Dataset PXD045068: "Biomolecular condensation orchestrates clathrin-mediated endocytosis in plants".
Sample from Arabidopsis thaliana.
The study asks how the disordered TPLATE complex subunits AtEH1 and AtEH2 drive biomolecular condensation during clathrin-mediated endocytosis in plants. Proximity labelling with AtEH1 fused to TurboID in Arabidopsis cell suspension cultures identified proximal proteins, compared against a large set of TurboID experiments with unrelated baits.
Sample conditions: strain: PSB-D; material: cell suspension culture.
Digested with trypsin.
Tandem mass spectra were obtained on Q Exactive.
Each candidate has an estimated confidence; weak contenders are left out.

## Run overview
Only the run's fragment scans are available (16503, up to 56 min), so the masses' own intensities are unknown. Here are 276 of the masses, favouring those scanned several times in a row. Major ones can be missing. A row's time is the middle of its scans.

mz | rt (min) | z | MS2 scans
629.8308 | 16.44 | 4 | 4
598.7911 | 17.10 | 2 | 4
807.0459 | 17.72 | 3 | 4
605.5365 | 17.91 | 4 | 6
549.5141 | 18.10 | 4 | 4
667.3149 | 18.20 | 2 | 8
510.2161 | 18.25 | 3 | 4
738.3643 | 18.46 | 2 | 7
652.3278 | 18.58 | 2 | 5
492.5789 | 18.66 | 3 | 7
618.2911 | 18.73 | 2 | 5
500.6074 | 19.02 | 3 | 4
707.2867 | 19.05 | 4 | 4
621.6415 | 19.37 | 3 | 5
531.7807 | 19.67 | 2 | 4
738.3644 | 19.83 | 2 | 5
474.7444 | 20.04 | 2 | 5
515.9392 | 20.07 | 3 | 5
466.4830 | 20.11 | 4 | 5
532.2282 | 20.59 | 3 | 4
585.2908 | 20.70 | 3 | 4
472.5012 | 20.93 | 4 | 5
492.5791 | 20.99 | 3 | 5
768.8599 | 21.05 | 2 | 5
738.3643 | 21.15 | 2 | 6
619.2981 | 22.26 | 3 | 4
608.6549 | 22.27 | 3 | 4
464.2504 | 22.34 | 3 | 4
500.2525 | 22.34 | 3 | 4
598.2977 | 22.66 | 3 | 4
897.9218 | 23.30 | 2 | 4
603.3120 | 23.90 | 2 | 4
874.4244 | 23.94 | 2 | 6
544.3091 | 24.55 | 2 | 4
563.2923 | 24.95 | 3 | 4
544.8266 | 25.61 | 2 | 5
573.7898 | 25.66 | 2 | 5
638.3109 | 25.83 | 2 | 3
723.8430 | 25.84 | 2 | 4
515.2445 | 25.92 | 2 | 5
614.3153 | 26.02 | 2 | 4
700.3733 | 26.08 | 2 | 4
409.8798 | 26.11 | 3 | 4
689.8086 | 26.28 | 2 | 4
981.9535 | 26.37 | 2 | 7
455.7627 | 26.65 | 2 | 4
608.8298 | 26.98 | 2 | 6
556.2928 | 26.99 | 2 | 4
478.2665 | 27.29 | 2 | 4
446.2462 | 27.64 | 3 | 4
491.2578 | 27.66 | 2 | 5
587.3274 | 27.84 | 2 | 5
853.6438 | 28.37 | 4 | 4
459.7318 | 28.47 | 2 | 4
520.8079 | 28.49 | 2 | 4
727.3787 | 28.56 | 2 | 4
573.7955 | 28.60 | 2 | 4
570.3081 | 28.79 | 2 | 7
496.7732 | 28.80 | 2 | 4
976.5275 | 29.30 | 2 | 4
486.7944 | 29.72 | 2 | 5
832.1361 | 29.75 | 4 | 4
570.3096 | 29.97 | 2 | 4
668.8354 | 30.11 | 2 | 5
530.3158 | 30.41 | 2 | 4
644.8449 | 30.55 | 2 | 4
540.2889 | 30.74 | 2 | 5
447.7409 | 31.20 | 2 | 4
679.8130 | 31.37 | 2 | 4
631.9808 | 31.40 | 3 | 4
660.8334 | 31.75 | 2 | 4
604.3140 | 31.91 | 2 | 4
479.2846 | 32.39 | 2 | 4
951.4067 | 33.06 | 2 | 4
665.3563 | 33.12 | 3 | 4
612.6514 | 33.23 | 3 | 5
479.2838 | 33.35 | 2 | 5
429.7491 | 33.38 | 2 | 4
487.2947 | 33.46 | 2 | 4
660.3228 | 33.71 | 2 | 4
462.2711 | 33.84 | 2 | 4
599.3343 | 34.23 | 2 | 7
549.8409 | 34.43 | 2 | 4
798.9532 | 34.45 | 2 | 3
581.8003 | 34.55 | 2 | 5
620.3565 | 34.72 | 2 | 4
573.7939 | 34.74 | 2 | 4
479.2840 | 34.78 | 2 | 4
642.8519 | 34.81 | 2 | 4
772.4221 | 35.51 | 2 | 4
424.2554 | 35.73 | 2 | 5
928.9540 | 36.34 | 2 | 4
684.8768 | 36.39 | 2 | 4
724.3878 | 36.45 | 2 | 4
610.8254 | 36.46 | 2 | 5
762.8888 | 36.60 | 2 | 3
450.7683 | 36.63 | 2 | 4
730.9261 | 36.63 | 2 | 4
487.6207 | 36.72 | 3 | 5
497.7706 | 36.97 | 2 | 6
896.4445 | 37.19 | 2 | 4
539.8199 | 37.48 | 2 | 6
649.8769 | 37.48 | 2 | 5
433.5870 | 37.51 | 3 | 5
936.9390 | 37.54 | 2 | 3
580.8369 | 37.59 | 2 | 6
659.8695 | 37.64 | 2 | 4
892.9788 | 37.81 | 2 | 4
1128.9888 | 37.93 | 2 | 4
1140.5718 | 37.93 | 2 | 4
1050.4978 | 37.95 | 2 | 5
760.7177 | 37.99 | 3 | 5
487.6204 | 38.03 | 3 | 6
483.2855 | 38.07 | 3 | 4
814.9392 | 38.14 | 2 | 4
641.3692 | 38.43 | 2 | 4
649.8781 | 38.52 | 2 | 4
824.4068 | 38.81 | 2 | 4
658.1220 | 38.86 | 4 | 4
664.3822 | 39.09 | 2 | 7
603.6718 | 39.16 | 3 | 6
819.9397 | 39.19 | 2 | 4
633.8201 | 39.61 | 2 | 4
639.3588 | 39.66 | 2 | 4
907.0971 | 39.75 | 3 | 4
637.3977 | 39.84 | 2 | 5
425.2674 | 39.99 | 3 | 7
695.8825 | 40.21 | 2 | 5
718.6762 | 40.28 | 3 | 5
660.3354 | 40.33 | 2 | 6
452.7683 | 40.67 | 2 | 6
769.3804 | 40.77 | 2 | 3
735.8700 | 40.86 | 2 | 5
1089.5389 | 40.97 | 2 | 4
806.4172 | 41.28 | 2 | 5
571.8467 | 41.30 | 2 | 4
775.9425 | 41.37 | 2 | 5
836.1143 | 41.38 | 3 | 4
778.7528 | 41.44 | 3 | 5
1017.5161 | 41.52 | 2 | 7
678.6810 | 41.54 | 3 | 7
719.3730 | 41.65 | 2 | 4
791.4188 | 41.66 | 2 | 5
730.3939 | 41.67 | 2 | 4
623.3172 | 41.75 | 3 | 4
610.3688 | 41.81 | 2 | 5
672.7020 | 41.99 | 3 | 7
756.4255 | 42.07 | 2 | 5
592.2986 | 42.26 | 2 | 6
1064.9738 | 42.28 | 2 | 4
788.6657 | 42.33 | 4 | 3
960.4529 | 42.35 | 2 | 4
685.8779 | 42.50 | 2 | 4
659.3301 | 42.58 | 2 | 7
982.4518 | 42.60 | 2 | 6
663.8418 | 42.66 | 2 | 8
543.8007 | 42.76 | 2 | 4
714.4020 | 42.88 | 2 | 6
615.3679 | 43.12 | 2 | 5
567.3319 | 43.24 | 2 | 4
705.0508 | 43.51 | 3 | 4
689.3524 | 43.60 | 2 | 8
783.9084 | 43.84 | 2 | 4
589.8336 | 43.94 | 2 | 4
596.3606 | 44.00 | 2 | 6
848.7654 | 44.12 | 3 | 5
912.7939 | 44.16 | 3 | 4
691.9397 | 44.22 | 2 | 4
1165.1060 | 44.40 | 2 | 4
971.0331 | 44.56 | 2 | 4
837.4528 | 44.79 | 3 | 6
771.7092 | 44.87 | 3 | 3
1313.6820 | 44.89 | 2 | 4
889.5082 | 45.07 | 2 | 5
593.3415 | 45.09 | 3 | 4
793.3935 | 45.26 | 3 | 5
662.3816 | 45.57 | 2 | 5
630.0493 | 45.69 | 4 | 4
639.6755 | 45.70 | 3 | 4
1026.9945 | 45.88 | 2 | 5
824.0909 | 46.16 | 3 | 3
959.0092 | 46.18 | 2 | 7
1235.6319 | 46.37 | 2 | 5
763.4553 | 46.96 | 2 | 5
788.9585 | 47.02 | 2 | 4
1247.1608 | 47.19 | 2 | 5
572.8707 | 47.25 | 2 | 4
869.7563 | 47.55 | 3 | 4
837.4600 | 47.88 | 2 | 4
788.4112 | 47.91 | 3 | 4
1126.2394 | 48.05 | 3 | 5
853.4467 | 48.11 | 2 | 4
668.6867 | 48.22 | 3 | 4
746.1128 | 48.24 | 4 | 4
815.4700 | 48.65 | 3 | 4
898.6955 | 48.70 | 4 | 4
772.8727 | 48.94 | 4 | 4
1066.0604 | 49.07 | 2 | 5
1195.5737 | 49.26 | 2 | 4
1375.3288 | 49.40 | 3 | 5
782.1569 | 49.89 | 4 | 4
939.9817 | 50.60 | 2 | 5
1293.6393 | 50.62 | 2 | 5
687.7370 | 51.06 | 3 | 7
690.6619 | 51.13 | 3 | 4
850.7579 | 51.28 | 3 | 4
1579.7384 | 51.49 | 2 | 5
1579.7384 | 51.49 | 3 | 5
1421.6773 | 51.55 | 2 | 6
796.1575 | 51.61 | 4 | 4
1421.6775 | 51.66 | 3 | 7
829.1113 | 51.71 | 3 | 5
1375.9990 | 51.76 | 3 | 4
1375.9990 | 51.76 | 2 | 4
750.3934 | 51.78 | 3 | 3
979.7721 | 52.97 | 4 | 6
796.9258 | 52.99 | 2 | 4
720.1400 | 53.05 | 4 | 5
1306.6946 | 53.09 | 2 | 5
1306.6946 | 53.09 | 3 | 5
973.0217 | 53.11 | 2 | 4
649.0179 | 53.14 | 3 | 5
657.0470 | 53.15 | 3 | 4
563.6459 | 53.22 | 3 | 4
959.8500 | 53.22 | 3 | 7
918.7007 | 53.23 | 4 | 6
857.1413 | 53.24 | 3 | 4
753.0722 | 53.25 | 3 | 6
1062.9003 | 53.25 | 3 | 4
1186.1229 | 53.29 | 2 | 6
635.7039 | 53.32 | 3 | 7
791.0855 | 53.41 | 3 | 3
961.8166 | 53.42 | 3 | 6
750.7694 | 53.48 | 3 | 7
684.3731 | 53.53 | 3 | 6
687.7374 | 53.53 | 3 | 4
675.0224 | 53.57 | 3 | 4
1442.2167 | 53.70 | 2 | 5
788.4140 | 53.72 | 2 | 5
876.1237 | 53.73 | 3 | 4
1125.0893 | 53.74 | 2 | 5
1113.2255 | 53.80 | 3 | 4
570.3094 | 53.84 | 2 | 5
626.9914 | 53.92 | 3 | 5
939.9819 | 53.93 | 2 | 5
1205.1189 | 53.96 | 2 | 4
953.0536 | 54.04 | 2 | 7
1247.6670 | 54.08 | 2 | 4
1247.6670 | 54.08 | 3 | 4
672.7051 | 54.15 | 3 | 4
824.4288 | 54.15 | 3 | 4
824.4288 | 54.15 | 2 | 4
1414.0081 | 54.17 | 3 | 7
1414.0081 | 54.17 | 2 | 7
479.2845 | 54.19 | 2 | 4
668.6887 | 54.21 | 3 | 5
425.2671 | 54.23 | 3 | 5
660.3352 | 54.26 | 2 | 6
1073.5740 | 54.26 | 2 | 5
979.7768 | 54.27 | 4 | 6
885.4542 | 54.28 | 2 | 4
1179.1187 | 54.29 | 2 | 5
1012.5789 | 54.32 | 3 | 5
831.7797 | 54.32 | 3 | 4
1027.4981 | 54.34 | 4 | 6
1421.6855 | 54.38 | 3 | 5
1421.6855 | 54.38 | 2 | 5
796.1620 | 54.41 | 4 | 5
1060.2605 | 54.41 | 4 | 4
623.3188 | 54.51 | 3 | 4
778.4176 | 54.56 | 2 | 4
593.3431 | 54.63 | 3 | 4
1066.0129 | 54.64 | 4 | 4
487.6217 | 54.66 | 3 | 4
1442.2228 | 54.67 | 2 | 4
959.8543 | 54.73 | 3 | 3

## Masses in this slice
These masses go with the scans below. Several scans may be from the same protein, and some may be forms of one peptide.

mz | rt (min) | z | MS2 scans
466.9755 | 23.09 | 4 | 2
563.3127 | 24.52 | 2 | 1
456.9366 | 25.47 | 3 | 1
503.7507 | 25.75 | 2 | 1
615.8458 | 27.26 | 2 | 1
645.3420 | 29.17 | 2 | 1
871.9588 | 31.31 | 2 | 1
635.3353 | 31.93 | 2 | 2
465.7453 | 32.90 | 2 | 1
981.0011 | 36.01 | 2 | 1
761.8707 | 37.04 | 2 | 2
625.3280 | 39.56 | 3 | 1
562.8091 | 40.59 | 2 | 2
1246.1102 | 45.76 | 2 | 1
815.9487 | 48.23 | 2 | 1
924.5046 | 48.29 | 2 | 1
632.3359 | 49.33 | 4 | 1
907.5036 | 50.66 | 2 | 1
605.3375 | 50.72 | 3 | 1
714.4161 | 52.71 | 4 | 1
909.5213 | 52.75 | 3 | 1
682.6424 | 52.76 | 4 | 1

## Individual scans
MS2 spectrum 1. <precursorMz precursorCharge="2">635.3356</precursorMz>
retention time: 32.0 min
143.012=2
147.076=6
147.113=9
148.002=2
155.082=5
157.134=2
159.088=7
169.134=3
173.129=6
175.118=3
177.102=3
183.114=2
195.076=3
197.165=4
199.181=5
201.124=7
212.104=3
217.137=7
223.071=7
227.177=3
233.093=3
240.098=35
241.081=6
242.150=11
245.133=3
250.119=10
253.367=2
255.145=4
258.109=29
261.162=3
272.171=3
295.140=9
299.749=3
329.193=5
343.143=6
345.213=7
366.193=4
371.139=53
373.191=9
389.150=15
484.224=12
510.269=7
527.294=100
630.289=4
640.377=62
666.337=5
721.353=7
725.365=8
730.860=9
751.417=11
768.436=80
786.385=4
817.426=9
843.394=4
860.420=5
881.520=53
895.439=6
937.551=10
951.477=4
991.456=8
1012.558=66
Peptide: EQMLQLPTGPR (99%)
From: Eukaryotic translation initiation factor 4B2 (EIF4B2, Q9SAD7)
Matched peaks: GP internal (155.082), y(1) (175.118), ML-CO internal (217.137), b(2)-H2O (240.098), b(2)-NH3 (241.081), LQ internal (242.150), ML internal (245.133), y(2)-NH3 (255.145), b(2) (258.109), y(2) (272.171), y(3) (329.193), b(3)-H2O (371.139), QML internal (373.191), b(3) (389.150), b(4)-H2O (484.224), y(5)-NH3 (510.269), y(5) (527.294), b(5) (630.289), y(6) (640.377), b(6)-H2O (725.365), y(7)-NH3 (751.417), y(7) (768.436), y(8) (881.520), y(9) (1012.558)

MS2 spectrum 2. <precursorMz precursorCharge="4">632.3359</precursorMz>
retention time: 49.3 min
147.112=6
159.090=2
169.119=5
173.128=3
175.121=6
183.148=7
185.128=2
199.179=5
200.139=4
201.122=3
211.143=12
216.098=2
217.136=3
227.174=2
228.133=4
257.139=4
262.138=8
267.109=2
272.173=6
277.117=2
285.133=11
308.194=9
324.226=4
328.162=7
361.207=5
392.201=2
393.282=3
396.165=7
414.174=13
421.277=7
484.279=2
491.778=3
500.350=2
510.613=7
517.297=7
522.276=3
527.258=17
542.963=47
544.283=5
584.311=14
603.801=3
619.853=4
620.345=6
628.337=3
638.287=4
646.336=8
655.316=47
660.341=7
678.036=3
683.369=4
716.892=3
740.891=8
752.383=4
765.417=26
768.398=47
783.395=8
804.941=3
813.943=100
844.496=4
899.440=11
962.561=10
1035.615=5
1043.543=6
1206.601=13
Peptide: unidentified

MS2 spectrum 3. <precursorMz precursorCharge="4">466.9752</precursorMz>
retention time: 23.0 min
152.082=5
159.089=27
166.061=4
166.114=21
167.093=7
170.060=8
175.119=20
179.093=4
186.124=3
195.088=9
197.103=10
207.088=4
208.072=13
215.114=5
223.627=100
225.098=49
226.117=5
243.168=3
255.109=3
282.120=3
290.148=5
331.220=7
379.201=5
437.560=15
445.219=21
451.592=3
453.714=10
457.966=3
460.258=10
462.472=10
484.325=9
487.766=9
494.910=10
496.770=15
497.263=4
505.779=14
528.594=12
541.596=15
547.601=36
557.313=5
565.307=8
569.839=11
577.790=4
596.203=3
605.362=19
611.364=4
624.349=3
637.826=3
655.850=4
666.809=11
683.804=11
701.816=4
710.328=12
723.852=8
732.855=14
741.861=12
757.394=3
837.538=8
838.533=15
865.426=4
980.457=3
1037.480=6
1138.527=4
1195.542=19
Peptide: SHGTGDNWPRPVDDRR (99%)
From: Eukaryotic translation initiation factor 4B2 (EIF4B2, Q9SAD7)
Matched peaks: immonium W (159.089), y(2)++ (166.114), HG-CO internal (167.093), y(1) (175.119), HG internal (195.088), a(2) (197.103), b(2)-H2O (207.088), y(3)-NH3++ (215.114), y(3)++ (223.627), b(2) (225.098), b(3) (282.120), y(2) (331.220), y(6)++ (379.201), y(10)+++ (437.560), y(15)++++ (445.219), p-H2O++++ (462.472), y(12)+++ (494.910), y(8)-H2O++ (496.770), y(8)-NH3++ (497.263), y(8)++ (505.779), y(13)+++ (528.594), y(14)+++ (547.601), PRPVD internal (565.307), b(13)-NH3++ (701.816), b(13)++ (710.328), y(12)-H2O++ (732.855), y(12)++ (741.861), y(6) (757.394)

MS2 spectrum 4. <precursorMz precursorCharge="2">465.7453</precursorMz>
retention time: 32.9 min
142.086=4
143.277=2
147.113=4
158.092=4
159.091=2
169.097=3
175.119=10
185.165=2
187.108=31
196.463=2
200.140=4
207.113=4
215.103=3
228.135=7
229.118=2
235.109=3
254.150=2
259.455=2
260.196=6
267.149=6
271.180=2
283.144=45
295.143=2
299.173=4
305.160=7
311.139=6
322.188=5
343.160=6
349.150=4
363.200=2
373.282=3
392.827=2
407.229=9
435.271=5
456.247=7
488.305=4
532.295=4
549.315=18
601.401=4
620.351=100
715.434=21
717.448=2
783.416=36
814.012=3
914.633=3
Peptide: FYANIFR (99%)
From: Vacuolar protein sorting-associated protein 53 A (VPS53, Q0WQF4)
Matched peaks: y(1)-NH3 (158.092), y(1) (175.119), NI-CO internal (200.140), YA-CO internal (207.113), NI internal (228.135), YA internal (235.109), a(2) (283.144), ANI internal (299.173), y(2)-NH3 (305.160), b(2) (311.139), y(2) (322.188), YAN internal (349.150), y(3) (435.271), y(4) (549.315), y(5) (620.351), y(6) (783.416)

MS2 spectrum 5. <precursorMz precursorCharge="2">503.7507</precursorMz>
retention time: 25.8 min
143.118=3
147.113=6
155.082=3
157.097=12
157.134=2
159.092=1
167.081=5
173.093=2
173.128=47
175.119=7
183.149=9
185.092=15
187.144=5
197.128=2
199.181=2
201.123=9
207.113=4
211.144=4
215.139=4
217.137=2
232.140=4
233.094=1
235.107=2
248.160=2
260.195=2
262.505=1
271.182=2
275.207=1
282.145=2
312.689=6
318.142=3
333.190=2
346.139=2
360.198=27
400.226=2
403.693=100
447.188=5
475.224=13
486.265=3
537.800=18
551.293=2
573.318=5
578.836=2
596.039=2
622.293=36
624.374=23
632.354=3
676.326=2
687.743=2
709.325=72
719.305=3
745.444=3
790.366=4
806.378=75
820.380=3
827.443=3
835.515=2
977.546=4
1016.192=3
Peptide: SLPSFDQGR (99%)
From: Eukaryotic translation initiation factor 4B2 (EIF4B2, Q9SAD7)
Matched peaks: PS-CO internal (157.097), PS-H2O internal (167.081), a(2) (173.128), y(1) (175.119), LP-CO internal (183.149), PS internal (185.092), b(2) (201.123), SF-CO internal (207.113), LP internal (211.144), y(2) (232.140), SF internal (235.107), y(3) (360.198), y(7)++ (403.693), PSFD internal (447.188), y(4) (475.224), y(5) (622.293), y(6) (709.325), y(7) (806.378)

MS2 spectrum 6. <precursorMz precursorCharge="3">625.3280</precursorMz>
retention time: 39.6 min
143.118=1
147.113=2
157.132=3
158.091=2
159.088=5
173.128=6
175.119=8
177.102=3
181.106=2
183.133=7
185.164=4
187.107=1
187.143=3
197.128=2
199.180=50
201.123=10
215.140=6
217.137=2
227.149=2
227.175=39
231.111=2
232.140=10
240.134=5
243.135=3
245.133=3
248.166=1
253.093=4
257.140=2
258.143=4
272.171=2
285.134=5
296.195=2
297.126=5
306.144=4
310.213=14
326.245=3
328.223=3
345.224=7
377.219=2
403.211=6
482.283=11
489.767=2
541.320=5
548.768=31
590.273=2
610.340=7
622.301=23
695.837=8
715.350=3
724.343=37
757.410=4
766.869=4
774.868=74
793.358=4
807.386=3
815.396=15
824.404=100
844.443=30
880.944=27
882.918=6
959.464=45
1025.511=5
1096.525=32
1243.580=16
Peptide: ILVTGFFHDSFQHLGR (99%)
From: Calmodulin-binding transcription activator 5 (CAMTA5, O23463)
Matched peaks: y(1)-NH3 (158.091), VT-CO internal (173.128), y(1) (175.119), a(2) (199.180), VT internal (201.123), b(2) (227.175), y(2) (232.140), VTG-H2O internal (240.134), HD internal (253.093), FH-CO internal (257.140), VTG internal (258.143), FH internal (285.134), TGF internal (306.144), b(3) (326.245), y(3) (345.224), y(4) (482.283), y(9)++ (548.768), y(5) (610.340), y(10)++ (622.301), y(11)++ (695.837), y(12)++ (724.343), y(6) (757.410), y(13)++ (774.868), y(14)-H2O++ (815.396), y(14)++ (824.404), y(7) (844.443), y(15)++ (880.944), y(8) (959.464), y(9) (1096.525)

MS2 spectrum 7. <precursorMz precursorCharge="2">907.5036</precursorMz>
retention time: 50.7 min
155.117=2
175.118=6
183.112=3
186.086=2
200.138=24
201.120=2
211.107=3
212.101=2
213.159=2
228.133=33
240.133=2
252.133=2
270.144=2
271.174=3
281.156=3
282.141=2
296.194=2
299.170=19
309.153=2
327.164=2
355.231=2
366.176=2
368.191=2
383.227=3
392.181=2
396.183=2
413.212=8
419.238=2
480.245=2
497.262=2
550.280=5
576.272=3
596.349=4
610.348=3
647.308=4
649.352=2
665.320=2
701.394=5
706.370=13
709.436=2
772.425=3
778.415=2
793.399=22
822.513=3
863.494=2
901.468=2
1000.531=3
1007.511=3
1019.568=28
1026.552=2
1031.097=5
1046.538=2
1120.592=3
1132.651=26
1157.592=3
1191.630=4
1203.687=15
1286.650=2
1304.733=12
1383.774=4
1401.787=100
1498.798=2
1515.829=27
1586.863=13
Peptide: NLANPTALLLSGVMMLR (99%)
From: adenosine kinase (AT9943_LOCUS18202, A0A7G2F5E9) (or a close relative)
Matched peaks: y(1) (175.118), AN internal (186.086), a(2) (200.138), b(2)-NH3 (211.107), NP internal (212.101), b(2) (228.133), PTA-H2O internal (252.133), PTA internal (270.144), a(3) (271.174), b(3)-H2O (281.156), b(3)-NH3 (282.141), b(3) (299.170), PTAL internal (383.227), b(4)-NH3 (396.183), b(4) (413.212), y(3) (419.238), y(4) (550.280), y(5) (649.352), b(7)-NH3 (665.320), y(13)++ (701.394), y(6) (706.370), y(7) (793.399), y(9) (1019.568), y(10) (1132.651), y(11) (1203.687), y(12) (1304.733), y(13)-H2O (1383.774), y(13) (1401.787), y(14)-NH3 (1498.798), y(14) (1515.829), y(15) (1586.863)

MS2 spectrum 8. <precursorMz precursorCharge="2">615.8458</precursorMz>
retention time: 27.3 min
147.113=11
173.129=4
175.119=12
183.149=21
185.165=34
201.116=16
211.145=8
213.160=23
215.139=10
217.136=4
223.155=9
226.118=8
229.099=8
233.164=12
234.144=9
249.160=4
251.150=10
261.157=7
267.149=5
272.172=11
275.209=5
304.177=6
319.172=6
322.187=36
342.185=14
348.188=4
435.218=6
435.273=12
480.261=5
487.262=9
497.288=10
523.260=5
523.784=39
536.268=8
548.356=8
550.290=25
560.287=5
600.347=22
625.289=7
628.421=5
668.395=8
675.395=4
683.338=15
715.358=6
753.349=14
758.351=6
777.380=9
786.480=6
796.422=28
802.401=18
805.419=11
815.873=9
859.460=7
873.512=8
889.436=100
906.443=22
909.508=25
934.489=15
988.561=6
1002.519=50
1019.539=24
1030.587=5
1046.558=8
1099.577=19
Peptide: LAHLLFTSSNK (99%)
From: Calmodulin-binding transcription activator 5 (CAMTA5, O23463)
Matched peaks: y(1) (147.113), y(2) (261.157), b(3)-H2O (304.177), b(3) (322.187), y(3) (348.188), y(4) (435.218), b(4) (435.273), y(9)++ (523.784), y(5) (536.268), b(5) (548.356), y(6) (683.338), y(7) (796.422), y(8) (909.508), y(9) (1046.558), y(10)-H2O (1099.577)

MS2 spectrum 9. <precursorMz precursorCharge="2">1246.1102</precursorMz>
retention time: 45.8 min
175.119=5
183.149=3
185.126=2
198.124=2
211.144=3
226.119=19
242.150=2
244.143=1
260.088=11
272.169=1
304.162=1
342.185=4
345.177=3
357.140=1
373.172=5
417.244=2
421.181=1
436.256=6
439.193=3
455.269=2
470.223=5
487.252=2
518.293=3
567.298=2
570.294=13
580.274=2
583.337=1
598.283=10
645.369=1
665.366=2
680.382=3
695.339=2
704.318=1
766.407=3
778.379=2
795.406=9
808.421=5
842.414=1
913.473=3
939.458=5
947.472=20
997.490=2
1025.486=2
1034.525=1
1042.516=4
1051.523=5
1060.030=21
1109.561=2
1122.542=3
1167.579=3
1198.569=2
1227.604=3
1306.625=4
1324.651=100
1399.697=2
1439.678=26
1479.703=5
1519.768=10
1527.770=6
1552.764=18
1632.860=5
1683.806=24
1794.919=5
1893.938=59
Peptide: SGDLPQPIMLDPGQEFTFTIER (99%)
From: Plastidial pyruvate kinase 2 (PKP2, Q9FLW9)
Matched peaks: y(1) (175.119), LP-CO internal (183.149), PQ-CO internal (198.124), LP internal (211.144), PQ internal (226.119), b(3) (260.088), y(2) (304.162), PIM internal (342.185), a(4) (345.177), b(4) (373.172), y(3) (417.244), LPQP internal (436.256), PIML internal (455.269), b(5) (470.223), y(4) (518.293), PQPIM internal (567.298), PIMLD internal (570.294), b(6)-H2O (580.274), b(6) (598.283), y(5) (665.366), PQPIML internal (680.382), b(7) (695.339), y(6) (766.407), b(8) (808.421), y(14)++ (842.414), y(7) (913.473), b(9) (939.458), y(16)++ (947.472), y(8)-NH3 (1025.486), b(10)-H2O (1034.525), y(8) (1042.516), y(18)-NH3++ (1051.523), y(18)++ (1060.030), b(11) (1167.579), y(10) (1227.604), y(11) (1324.651), y(12) (1439.678), y(13) (1552.764), y(14) (1683.806), y(16) (1893.938)

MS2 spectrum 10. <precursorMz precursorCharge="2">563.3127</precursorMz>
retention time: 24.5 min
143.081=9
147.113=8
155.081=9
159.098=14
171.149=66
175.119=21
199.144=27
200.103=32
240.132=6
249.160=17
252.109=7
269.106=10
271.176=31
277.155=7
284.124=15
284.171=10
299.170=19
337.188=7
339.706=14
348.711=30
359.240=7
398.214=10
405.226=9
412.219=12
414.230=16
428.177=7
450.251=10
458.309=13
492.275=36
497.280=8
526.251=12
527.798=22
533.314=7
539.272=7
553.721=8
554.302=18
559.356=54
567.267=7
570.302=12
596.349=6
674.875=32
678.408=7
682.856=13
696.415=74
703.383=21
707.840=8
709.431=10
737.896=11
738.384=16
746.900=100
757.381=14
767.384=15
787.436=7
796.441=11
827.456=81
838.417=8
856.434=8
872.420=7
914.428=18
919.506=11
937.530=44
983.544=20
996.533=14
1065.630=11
Peptide: AAGVMHTVALR (99%)
From: Plastidial pyruvate kinase 2 (PKP2, Q9FLW9)
Matched peaks: b(2) (143.081), y(1) (175.119), b(3) (200.103), MH internal (269.106), y(2)-NH3 (271.176), b(4) (299.170), y(6)-H2O++ (339.706), y(6)++ (348.711), y(3) (359.240), y(7)-H2O++ (405.226), y(7)++ (414.230), y(4) (458.309), y(9)++ (492.275), y(10)++ (527.798), a(6) (539.272), y(5) (559.356), b(6) (567.267), y(6)-H2O (678.408), y(6) (696.415), b(8) (767.384), y(7) (827.456), b(9) (838.417), y(9) (983.544)

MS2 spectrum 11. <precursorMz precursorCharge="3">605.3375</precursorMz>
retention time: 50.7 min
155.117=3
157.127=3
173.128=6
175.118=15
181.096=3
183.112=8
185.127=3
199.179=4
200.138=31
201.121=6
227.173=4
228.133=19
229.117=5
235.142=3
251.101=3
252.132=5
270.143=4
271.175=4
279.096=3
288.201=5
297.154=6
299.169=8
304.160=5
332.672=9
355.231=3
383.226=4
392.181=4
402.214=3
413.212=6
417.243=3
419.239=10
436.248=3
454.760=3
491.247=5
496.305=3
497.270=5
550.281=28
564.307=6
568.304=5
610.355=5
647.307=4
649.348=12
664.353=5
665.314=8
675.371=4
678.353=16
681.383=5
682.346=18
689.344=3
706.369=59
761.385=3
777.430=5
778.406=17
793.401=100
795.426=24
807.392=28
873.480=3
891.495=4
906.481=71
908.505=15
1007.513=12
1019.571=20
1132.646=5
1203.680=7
The same neutral mass as scan 7, at another charge and at about the same time. The peaks in common include scan 7's y(3), y(4), y(5), y(6), y(7), y(9), y(10) and y(11).
Peptide: NLANPTALLLSGVMMLR (99%)
From: adenosine kinase (AT9943_LOCUS18202, A0A7G2F5E9) (or a close relative)
Matched peaks: LS-CO internal (173.128), y(1) (175.118), LS-H2O internal (183.112), LA internal (185.127), LL-CO internal (199.179), a(2) (200.138), LS internal (201.121), LL internal (227.173), b(2) (228.133), PTA-H2O internal (252.132), PTA internal (270.143), a(3) (271.175), y(2) (288.201), b(3) (299.169), PTAL internal (383.226), y(3)-NH3 (402.214), b(4) (413.212), y(3) (419.239), y(4) (550.281), y(5) (649.348), b(7)-NH3 (665.314), b(7) (682.346), y(6)-NH3 (689.344), y(6) (706.369), b(8)-H2O (777.430), b(8)-NH3 (778.406), y(7) (793.401), b(8) (795.426), b(9)-NH3 (891.495), y(8) (906.481), b(9) (908.505), y(9) (1019.571), y(10) (1132.646), y(11) (1203.680)

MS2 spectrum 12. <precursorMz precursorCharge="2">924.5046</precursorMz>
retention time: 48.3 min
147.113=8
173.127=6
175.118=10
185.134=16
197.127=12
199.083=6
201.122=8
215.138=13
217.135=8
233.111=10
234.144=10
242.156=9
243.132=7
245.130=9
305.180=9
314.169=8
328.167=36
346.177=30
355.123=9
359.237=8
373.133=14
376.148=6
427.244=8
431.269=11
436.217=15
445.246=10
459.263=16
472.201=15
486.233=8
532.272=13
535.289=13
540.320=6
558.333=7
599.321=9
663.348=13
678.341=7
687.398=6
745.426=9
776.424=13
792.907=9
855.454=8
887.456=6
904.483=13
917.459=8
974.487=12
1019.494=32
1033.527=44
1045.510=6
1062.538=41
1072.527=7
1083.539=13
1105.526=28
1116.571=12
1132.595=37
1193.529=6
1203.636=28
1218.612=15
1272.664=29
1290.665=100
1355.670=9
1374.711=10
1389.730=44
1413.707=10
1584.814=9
Peptide: LTMLVSAVEQLQVMASK (99%)
From: Vacuolar protein sorting-associated protein 53 A (VPS53, Q0WQF4)
Matched peaks: y(1) (147.113), b(2)-H2O (197.127), b(2) (215.138), ML-CO internal (217.135), y(2) (234.144), ML internal (245.130), y(3) (305.180), b(3)-H2O (328.167), b(3) (346.177), a(4) (431.269), y(4) (436.217), TMLV internal (445.246), b(4) (459.263), y(5) (535.289), b(5)-H2O (540.320), b(5) (558.333), y(6) (663.348), y(7) (776.424), y(8)-NH3 (887.456), y(8) (904.483), y(9) (1033.527), y(10) (1132.595), y(11) (1203.636), y(12)-H2O (1272.664), y(12) (1290.665), y(13) (1389.730)

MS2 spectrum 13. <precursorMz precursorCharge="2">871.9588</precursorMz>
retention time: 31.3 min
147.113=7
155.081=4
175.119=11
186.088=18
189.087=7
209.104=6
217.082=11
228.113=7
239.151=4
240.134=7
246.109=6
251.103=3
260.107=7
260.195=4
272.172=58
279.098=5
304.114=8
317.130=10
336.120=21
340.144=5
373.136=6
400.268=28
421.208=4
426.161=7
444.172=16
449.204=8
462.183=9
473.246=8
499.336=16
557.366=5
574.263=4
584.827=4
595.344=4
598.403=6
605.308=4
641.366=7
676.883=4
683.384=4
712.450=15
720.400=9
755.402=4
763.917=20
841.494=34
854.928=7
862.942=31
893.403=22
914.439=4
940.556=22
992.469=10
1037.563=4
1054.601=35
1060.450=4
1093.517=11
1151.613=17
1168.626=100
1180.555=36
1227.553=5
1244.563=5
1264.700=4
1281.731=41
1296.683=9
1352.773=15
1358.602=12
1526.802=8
Peptide: SESSALNNVENVVKPR (99%)
From: Eukaryotic translation initiation factor 4B2 (EIF4B2, Q9SAD7)
Matched peaks: y(1) (175.119), a(2) (189.087), b(2) (217.082), SSA internal (246.109), y(2) (272.172), b(3) (304.114), b(4)-H2O (373.136), y(3) (400.268), b(5)-H2O (444.172), b(5) (462.183), y(4) (499.336), y(10)++ (584.827), y(5) (598.403), y(11)++ (641.366), y(12)++ (676.883), y(6) (712.450), y(13)++ (720.400), y(14)-NH3++ (755.402), y(14)++ (763.917), y(7) (841.494), p-H2O++ (862.942), y(8) (940.556), y(9)-NH3 (1037.563), y(9) (1054.601), y(10)-NH3 (1151.613), b(12)-NH3 (1227.553), b(12) (1244.563), y(11)-NH3 (1264.700), y(11) (1281.731), y(12) (1352.773)

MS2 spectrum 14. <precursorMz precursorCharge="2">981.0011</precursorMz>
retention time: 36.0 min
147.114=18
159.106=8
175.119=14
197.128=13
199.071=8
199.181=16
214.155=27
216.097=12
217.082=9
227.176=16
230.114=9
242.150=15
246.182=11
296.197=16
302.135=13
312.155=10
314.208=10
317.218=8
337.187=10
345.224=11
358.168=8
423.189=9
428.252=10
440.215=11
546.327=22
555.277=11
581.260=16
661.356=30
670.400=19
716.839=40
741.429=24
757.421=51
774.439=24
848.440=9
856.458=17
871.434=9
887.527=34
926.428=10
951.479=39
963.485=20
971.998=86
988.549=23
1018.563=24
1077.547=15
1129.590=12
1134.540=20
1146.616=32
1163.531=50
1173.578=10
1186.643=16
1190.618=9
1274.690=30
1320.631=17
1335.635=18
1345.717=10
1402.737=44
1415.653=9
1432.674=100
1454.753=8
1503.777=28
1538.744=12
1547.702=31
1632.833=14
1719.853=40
Peptide: QLSETGAQQMLLDTQAVK (99%)
From: Vacuolar protein sorting-associated protein 53 A (VPS53, Q0WQF4)
Matched peaks: y(1) (147.114), SE-H2O internal (199.071), LL-CO internal (199.181), a(2) (214.155), SE internal (217.082), LL internal (227.176), TQ internal (230.114), b(2) (242.150), y(2) (246.182), b(3)-NH3 (312.155), y(3) (317.218), y(4)-NH3 (428.252), b(4)-H2O (440.215), y(5) (546.327), y(6) (661.356), y(7)-NH3 (757.421), y(7) (774.439), y(8) (887.527), b(9)-NH3 (926.428), p-H2O++ (971.998), y(9) (1018.563), y(10)-NH3 (1129.590), y(10) (1146.616), y(11) (1274.690), y(12) (1345.717), y(13) (1402.737), y(14) (1503.777), y(15) (1632.833), y(16) (1719.853)

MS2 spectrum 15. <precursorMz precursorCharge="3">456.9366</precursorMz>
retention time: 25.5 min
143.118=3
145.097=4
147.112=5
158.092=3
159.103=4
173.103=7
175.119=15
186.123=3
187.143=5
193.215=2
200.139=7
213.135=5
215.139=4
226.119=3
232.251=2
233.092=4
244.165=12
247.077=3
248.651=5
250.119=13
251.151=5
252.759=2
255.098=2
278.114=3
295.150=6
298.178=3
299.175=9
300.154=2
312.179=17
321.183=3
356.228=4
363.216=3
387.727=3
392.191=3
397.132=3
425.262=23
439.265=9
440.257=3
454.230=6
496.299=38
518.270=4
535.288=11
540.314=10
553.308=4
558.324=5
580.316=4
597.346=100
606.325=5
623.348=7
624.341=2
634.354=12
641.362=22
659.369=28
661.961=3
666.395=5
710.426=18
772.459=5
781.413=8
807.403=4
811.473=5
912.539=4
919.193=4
Peptide: KNITTTITALHR (99%)
From: Vacuolar protein sorting-associated protein 53 A (VPS53, Q0WQF4)
Matched peaks: y(1)-NH3 (158.092), y(1) (175.119), IT-CO internal (187.143), y(3)++ (213.135), IT internal (215.139), b(2)-NH3 (226.119), y(4)++ (248.651), LH internal (251.151), y(2)-NH3 (295.150), y(5)++ (299.175), y(2) (312.179), b(6)-H2O++ (321.183), b(3) (356.228), y(3) (425.262), b(4)-H2O (439.265), b(4)-NH3 (440.257), y(4) (496.299), b(5)-H2O (540.314), b(5) (558.324), y(5)-NH3 (580.316), y(5) (597.346), b(6)-H2O (641.362), b(6) (659.369), y(6) (710.426), b(7) (772.459), y(7) (811.473), y(8) (912.539)

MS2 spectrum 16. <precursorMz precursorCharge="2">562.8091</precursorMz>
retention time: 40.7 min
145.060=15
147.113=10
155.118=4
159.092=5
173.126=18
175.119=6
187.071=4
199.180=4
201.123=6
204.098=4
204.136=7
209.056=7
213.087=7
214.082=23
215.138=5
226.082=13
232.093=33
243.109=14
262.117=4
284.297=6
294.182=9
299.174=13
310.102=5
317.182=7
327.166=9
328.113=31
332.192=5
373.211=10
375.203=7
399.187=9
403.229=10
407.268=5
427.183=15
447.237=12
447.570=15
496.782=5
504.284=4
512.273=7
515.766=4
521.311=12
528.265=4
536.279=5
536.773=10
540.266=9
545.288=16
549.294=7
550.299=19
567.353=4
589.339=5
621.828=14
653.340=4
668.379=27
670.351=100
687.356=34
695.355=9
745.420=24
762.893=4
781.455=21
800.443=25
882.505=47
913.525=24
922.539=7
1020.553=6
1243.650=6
Peptide: NQTLFNLFK (99%)
From: Vacuolar protein sorting-associated protein 53 A (VPS53, Q0WQF4)
Matched peaks: y(1) (147.113), b(2)-NH3 (226.082), b(2) (243.109), y(2) (294.182), LFN internal (375.203), y(3) (407.268), y(8)-H2O++ (496.782), y(4)-NH3 (504.284), y(4) (521.311), y(5) (668.379), y(6) (781.455), y(7) (882.505)

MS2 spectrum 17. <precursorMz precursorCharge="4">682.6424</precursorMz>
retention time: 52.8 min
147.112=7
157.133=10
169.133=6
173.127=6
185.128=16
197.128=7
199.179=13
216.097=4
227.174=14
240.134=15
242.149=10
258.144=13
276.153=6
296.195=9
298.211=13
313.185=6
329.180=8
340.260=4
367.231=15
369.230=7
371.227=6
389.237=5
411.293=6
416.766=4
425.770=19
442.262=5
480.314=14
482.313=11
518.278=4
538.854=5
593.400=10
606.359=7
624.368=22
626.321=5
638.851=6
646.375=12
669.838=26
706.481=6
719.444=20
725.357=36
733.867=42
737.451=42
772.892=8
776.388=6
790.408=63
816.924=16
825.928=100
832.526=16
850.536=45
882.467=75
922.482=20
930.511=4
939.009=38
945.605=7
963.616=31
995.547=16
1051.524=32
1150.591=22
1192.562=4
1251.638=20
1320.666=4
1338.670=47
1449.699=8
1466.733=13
Peptide: EKPVVAILLLALQSTVEFEKELEK isolated at M+1 (99%)
From: Vacuolar protein sorting-associated protein 53 A (VPS53, Q0WQF4)
Matched peaks: y(1) (147.112), AI-CO internal (157.133), PV-CO internal (169.133), AI internal (185.128), PV internal (197.128), IL-CO internal (199.179), QS internal (216.097), IL internal (227.174), b(2)-H2O (240.134), LQ internal (242.149), b(2) (258.144), y(2) (276.153), PVV internal (296.195), AIL internal (298.211), ALQ internal (313.185), LQS internal (329.180), ILL internal (340.260), PVVA internal (367.231), b(7)++ (369.230), y(3)-H2O (371.227), y(3) (389.237), AILL internal (411.293), b(8)-H2O++ (416.766), b(8)++ (425.770), PVVAI internal (480.314), b(9)++ (482.313), y(4) (518.278), b(10)++ (538.854), PVVAIL internal (593.400), b(6)-H2O (606.359), b(6) (624.368), y(10)++ (626.321), y(5) (646.375), y(11)++ (669.838), b(7)-H2O (719.444), y(12)-NH3++ (725.357), y(12)++ (733.867), b(7) (737.451), y(13)++ (790.408), y(14)-H2O++ (816.924), y(14)++ (825.928), b(8)-H2O (832.526), b(8) (850.536), y(15)++ (882.467), y(7) (922.482), y(16)++ (939.009), b(9)-H2O (945.605), b(9) (963.616), y(17)++ (995.547), y(8) (1051.524), y(9) (1150.591), y(10) (1251.638), y(11)-H2O (1320.666), y(11) (1338.670), y(12)-NH3 (1449.699), y(12) (1466.733)

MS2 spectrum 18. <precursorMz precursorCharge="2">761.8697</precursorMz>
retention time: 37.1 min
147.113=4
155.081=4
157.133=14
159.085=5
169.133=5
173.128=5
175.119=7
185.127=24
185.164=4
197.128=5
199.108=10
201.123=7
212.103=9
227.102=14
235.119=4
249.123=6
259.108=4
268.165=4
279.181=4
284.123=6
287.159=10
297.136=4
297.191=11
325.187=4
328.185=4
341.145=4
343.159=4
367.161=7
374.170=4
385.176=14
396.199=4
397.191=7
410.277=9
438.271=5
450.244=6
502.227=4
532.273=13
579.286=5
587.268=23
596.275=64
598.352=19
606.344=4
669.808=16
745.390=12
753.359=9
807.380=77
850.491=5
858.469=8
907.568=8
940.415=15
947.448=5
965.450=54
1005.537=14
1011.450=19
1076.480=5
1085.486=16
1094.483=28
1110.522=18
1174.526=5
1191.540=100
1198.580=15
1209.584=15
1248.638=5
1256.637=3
Peptide: ALFPEGTPMEFQR (99%)
From: Vacuolar protein sorting-associated protein 53 A (VPS53, Q0WQF4)
Matched peaks: a(2) (157.133), y(1) (175.119), b(2) (185.127), TP internal (199.108), PE internal (227.102), PEG internal (284.123), FPE internal (374.170), y(3) (450.244), y(4) (579.286), y(10)-H2O++ (587.268), y(10)++ (596.275), y(11)++ (669.808), p-NH3++ (753.359), y(6) (807.380), y(8)-H2O (947.448), y(8) (965.450), y(9)-H2O (1076.480), y(9) (1094.483), y(10)-NH3 (1174.526), y(10) (1191.540)

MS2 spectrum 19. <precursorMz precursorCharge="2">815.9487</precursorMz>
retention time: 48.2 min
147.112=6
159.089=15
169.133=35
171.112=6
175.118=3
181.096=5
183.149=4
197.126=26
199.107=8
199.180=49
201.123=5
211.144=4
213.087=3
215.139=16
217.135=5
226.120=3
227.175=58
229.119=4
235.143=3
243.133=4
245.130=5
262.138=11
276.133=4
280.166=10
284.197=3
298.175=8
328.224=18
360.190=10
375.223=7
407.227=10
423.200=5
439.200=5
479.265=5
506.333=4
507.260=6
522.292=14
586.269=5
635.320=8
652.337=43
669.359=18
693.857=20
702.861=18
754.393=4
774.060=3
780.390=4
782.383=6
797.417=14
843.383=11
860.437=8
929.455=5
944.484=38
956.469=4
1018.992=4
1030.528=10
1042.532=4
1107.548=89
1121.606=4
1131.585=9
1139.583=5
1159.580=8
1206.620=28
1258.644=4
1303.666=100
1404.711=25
Peptide: LLTPVYFQFFLDK (99%)
From: Vacuolar protein sorting-associated protein 53 A (VPS53, Q0WQF4)
Matched peaks: y(1) (147.112), PV-CO internal (169.133), TP-CO internal (171.112), TP-H2O internal (181.096), PV internal (197.126), TP internal (199.107), a(2) (199.180), LD-CO internal (201.123), LT internal (215.139), b(2) (227.175), LD internal (229.119), y(2) (262.138), FQ internal (276.133), TPV-H2O internal (280.166), TPV internal (298.175), b(3) (328.224), PVY internal (360.190), y(3) (375.223), FQF internal (423.200), b(5)-H2O (506.333), y(4) (522.292), y(10)++ (652.337), y(5) (669.359), y(11)-H2O++ (693.857), y(11)++ (702.861), y(6)-NH3 (780.390), PVYFQF internal (782.383), y(6) (797.417), y(7) (944.484), y(8) (1107.548), y(9) (1206.620), y(10) (1303.666), y(11) (1404.711)
Probable second peptide in the scan: MLVYQDLLTGDELLSDSFPYK/3 at m/z 816.41, with b(2) (245.130), y(3) (407.227), b(4) (507.260), b(5) (635.320), y(7) (843.383), y(8) (956.469)

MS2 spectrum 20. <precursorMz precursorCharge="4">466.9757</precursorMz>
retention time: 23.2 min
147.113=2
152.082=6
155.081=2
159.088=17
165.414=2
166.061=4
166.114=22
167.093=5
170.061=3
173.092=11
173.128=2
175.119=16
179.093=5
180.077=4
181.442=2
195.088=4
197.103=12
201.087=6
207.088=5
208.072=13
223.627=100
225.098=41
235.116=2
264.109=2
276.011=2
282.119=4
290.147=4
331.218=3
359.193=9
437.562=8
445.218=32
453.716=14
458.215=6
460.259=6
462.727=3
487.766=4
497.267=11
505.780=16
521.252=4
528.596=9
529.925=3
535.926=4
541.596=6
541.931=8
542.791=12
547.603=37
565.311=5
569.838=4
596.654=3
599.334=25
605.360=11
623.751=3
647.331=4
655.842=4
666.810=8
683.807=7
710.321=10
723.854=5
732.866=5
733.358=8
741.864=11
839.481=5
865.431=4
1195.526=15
The same precursor as scan 3 and at about the same time. The peaks in common include that scan's y(2)++, y(3)++, y(8)++, y(10)+++, y(12)++, y(13)+++, y(14)+++ and y(15)++++.
Peptide: SHGTGDNWPRPVDDRR (99%)
From: Eukaryotic translation initiation factor 4B2 (EIF4B2, Q9SAD7)
Matched peaks: y(2)++ (166.114), HG-CO internal (167.093), y(1) (175.119), HG internal (195.088), a(2) (197.103), b(2)-H2O (207.088), y(3)++ (223.627), b(2) (225.098), b(3)-H2O (264.109), b(3) (282.119), y(2) (331.218), y(10)+++ (437.562), y(15)++++ (445.218), y(8)-NH3++ (497.267), y(8)++ (505.780), y(13)+++ (528.596), y(14)+++ (547.603), PRPVD internal (565.311), y(10)-NH3++ (647.331), y(10)++ (655.842), b(13)++ (710.321), y(12)-H2O++ (732.866), y(12)-NH3++ (733.358), y(12)++ (741.864)

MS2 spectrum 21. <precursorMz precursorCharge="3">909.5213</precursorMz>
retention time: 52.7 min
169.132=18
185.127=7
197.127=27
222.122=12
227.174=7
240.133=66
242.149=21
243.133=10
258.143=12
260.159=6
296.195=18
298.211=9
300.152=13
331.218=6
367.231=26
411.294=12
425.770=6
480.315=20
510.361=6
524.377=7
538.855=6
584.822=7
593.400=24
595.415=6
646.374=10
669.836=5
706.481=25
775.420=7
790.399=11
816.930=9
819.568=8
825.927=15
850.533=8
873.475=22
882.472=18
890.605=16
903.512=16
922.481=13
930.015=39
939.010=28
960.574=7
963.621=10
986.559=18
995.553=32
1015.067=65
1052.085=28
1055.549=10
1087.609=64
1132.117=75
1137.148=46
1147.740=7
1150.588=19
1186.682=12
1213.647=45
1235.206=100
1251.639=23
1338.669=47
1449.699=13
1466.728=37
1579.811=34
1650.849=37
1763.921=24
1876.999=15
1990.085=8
Peptide: EKPVVAILLLALQSTVEFEKELEK (99%)
From: Vacuolar protein sorting-associated protein 53 A (VPS53, Q0WQF4)
Matched peaks: PV-CO internal (169.132), AI internal (185.127), PV internal (197.127), IL internal (227.174), b(2)-H2O (240.133), LQ internal (242.149), EL internal (243.133), b(2) (258.143), PVV internal (296.195), AIL internal (298.211), PVVA internal (367.231), AILL internal (411.294), b(8)++ (425.770), PVVAI internal (480.315), b(10)++ (538.855), PVVAIL internal (593.400), y(5) (646.374), y(11)++ (669.836), y(6) (775.420), y(13)++ (790.399), y(14)-H2O++ (816.930), y(14)++ (825.927), b(8) (850.533), y(15)-H2O++ (873.475), y(15)++ (882.472), p-H2O+++ (903.512), y(7) (922.481), y(16)-H2O++ (930.015), y(16)++ (939.010), b(9) (963.621), y(17)-H2O++ (986.559), y(17)++ (995.553), y(18)++ (1052.085), y(19)++ (1087.609), y(20)++ (1137.148), b(11) (1147.740), y(9) (1150.588), y(21)++ (1186.682), y(22)++ (1235.206), y(10) (1251.639), y(11) (1338.669), y(12)-NH3 (1449.699), y(12) (1466.728), y(13) (1579.811), y(14) (1650.849), y(15) (1763.921), y(16) (1876.999), y(17) (1990.085)

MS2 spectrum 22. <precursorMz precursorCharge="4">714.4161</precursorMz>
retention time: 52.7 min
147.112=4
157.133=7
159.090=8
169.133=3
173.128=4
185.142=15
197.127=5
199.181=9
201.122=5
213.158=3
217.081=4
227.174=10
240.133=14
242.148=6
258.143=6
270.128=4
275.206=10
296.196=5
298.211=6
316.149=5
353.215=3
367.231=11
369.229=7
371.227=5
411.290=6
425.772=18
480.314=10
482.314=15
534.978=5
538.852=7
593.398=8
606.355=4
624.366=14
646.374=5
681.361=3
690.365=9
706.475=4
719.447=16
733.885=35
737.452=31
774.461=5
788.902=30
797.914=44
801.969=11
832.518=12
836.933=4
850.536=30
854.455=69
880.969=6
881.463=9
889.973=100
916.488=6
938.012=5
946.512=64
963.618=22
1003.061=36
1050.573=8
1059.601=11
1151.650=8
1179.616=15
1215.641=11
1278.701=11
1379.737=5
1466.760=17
Against scan 21, the neutral mass is about 128.09 Da heavier. Recurring here: that scan's b(2), b(8), b(8)++, b(9) and b(10)++. Moved by the same mass: scan 21's y(5) to 774.461 (y(6) here), y(7) to 1050.573 (y(8) here), y(9) to 1278.701 (y(10) here), y(10) to 1379.737 (y(11) here), y(11) to 1466.760 (y(12) here).
Peptide: EKPVVAILLLALQSTVEFEKELEKK (99%)
From: Vacuolar protein sorting-associated protein 53 A (VPS53, Q0WQF4)
Matched peaks: y(1) (147.112), PV-CO internal (169.133), TV-CO internal (173.128), PV internal (197.127), IL-CO internal (199.181), TV internal (201.122), IL internal (227.174), b(2)-H2O (240.133), LQ internal (242.148), b(2) (258.143), y(2) (275.206), PVV internal (296.196), AIL internal (298.211), KEL-H2O internal (353.215), PVVA internal (367.231), b(7)++ (369.229), KEL internal (371.227), b(8)++ (425.772), PVVAI internal (480.314), b(9)++ (482.314), b(10)++ (538.852), PVVAIL internal (593.398), b(6)-H2O (606.355), b(6) (624.366), y(5) (646.374), y(11)-H2O++ (681.361), y(11)++ (690.365), b(7)-H2O (719.447), y(12)++ (733.885), b(7) (737.452), y(6) (774.461), y(13)-H2O++ (788.902), y(13)++ (797.914), b(8)-H2O (832.518), b(8) (850.536), y(14)++ (854.455), y(15)-H2O++ (880.969), y(15)-NH3++ (881.463), y(15)++ (889.973), y(16)-NH3++ (938.012), y(16)++ (946.512), b(9) (963.618), y(17)++ (1003.061), y(8) (1050.573), y(18)++ (1059.601), y(20)++ (1151.650), y(9) (1179.616), y(10) (1278.701), y(11) (1379.737), y(12) (1466.760)

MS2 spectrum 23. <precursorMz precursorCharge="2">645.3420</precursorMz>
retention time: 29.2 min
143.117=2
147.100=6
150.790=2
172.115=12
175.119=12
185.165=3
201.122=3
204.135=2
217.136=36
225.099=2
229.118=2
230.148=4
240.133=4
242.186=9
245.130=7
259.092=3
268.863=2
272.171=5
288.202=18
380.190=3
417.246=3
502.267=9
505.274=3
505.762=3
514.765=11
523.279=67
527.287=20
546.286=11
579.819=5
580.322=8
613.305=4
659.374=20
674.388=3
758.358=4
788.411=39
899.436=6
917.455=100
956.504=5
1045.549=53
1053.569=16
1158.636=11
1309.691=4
Peptide: MLKEEIEELR (99%)
From: Eukaryotic translation initiation factor 4B2 (EIF4B2, Q9SAD7) (or a close relative)
Matched peaks: y(1) (175.119), a(2) (217.136), LK internal (242.186), b(2) (245.130), EE internal (259.092), y(2) (288.202), y(3) (417.246), b(4) (502.267), y(8)-NH3++ (514.765), y(8)++ (523.279), y(4) (546.286), y(9)++ (579.819), b(5)-H2O (613.305), y(5) (659.374), y(6) (788.411), y(7)-H2O (899.436), y(7) (917.455), y(8) (1045.549), y(9) (1158.636)

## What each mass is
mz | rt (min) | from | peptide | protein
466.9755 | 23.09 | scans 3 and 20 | SHGTGDNWPRPVDDRR | EIF4B2
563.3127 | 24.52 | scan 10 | AAGVMHTVALR | PKP2
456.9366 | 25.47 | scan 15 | KNITTTITALHR | VPS53
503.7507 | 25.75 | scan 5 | SLPSFDQGR | EIF4B2
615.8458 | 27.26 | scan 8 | LAHLLFTSSNK | CAMTA5
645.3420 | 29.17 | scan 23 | MLKEEIEELR | EIF4B2 (or a close relative)
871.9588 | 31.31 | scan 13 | SESSALNNVENVVKPR | EIF4B2
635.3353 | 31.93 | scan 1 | EQMLQLPTGPR | EIF4B2
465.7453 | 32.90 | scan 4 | FYANIFR | VPS53
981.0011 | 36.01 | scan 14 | QLSETGAQQMLLDTQAVK | VPS53
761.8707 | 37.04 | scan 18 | ALFPEGTPMEFQR | VPS53
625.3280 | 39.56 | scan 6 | ILVTGFFHDSFQHLGR | CAMTA5
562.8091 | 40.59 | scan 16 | NQTLFNLFK | VPS53
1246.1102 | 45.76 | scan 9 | SGDLPQPIMLDPGQEFTFTIER | PKP2
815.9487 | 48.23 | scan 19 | LLTPVYFQFFLDK | VPS53
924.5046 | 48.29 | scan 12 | LTMLVSAVEQLQVMASK | VPS53
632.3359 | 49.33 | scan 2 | unknown | -
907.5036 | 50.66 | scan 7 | NLANPTALLLSGVMMLR | adenosine kinase (A0A7G2F5E9) (or a close relative)
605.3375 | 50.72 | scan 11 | NLANPTALLLSGVMMLR | adenosine kinase (A0A7G2F5E9) (or a close relative)
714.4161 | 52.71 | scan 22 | EKPVVAILLLALQSTVEFEKELEKK | VPS53
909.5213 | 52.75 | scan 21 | EKPVVAILLLALQSTVEFEKELEK | VPS53
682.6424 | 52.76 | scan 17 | EKPVVAILLLALQSTVEFEKELEK isolated at M+1 | VPS53

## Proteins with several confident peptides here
- Scans 1, 3, 5, 13, 20 and 23: 5 peptides of Eukaryotic translation initiation factor 4B2 (EIF4B2, Q9SAD7). These scans cover residues 75-85, 172-180, 345-360, 405-414 and 508-523 of its 549 residues. 1 of the peptides could also come from a close relative.
- Scans 4, 12, 14, 15, 16, 17, 18, 19, 21 and 22: 9 peptides of Vacuolar protein sorting-associated protein 53 A (VPS53, Q0WQF4). These scans cover residues 102-130, 296-320, 458-466, 614-626, 635-641, 644-661 and 711-723 of its 828 residues.
- Scans 6 and 8: 2 peptides of Calmodulin-binding transcription activator 5 (CAMTA5, O23463). These scans cover residues 391-406 and 488-498 of its 923 residues.
- Scans 9 and 10: 2 peptides of Plastidial pyruvate kinase 2 (PKP2, Q9FLW9). These scans cover residues 183-204 and 429-439 of its 579 residues.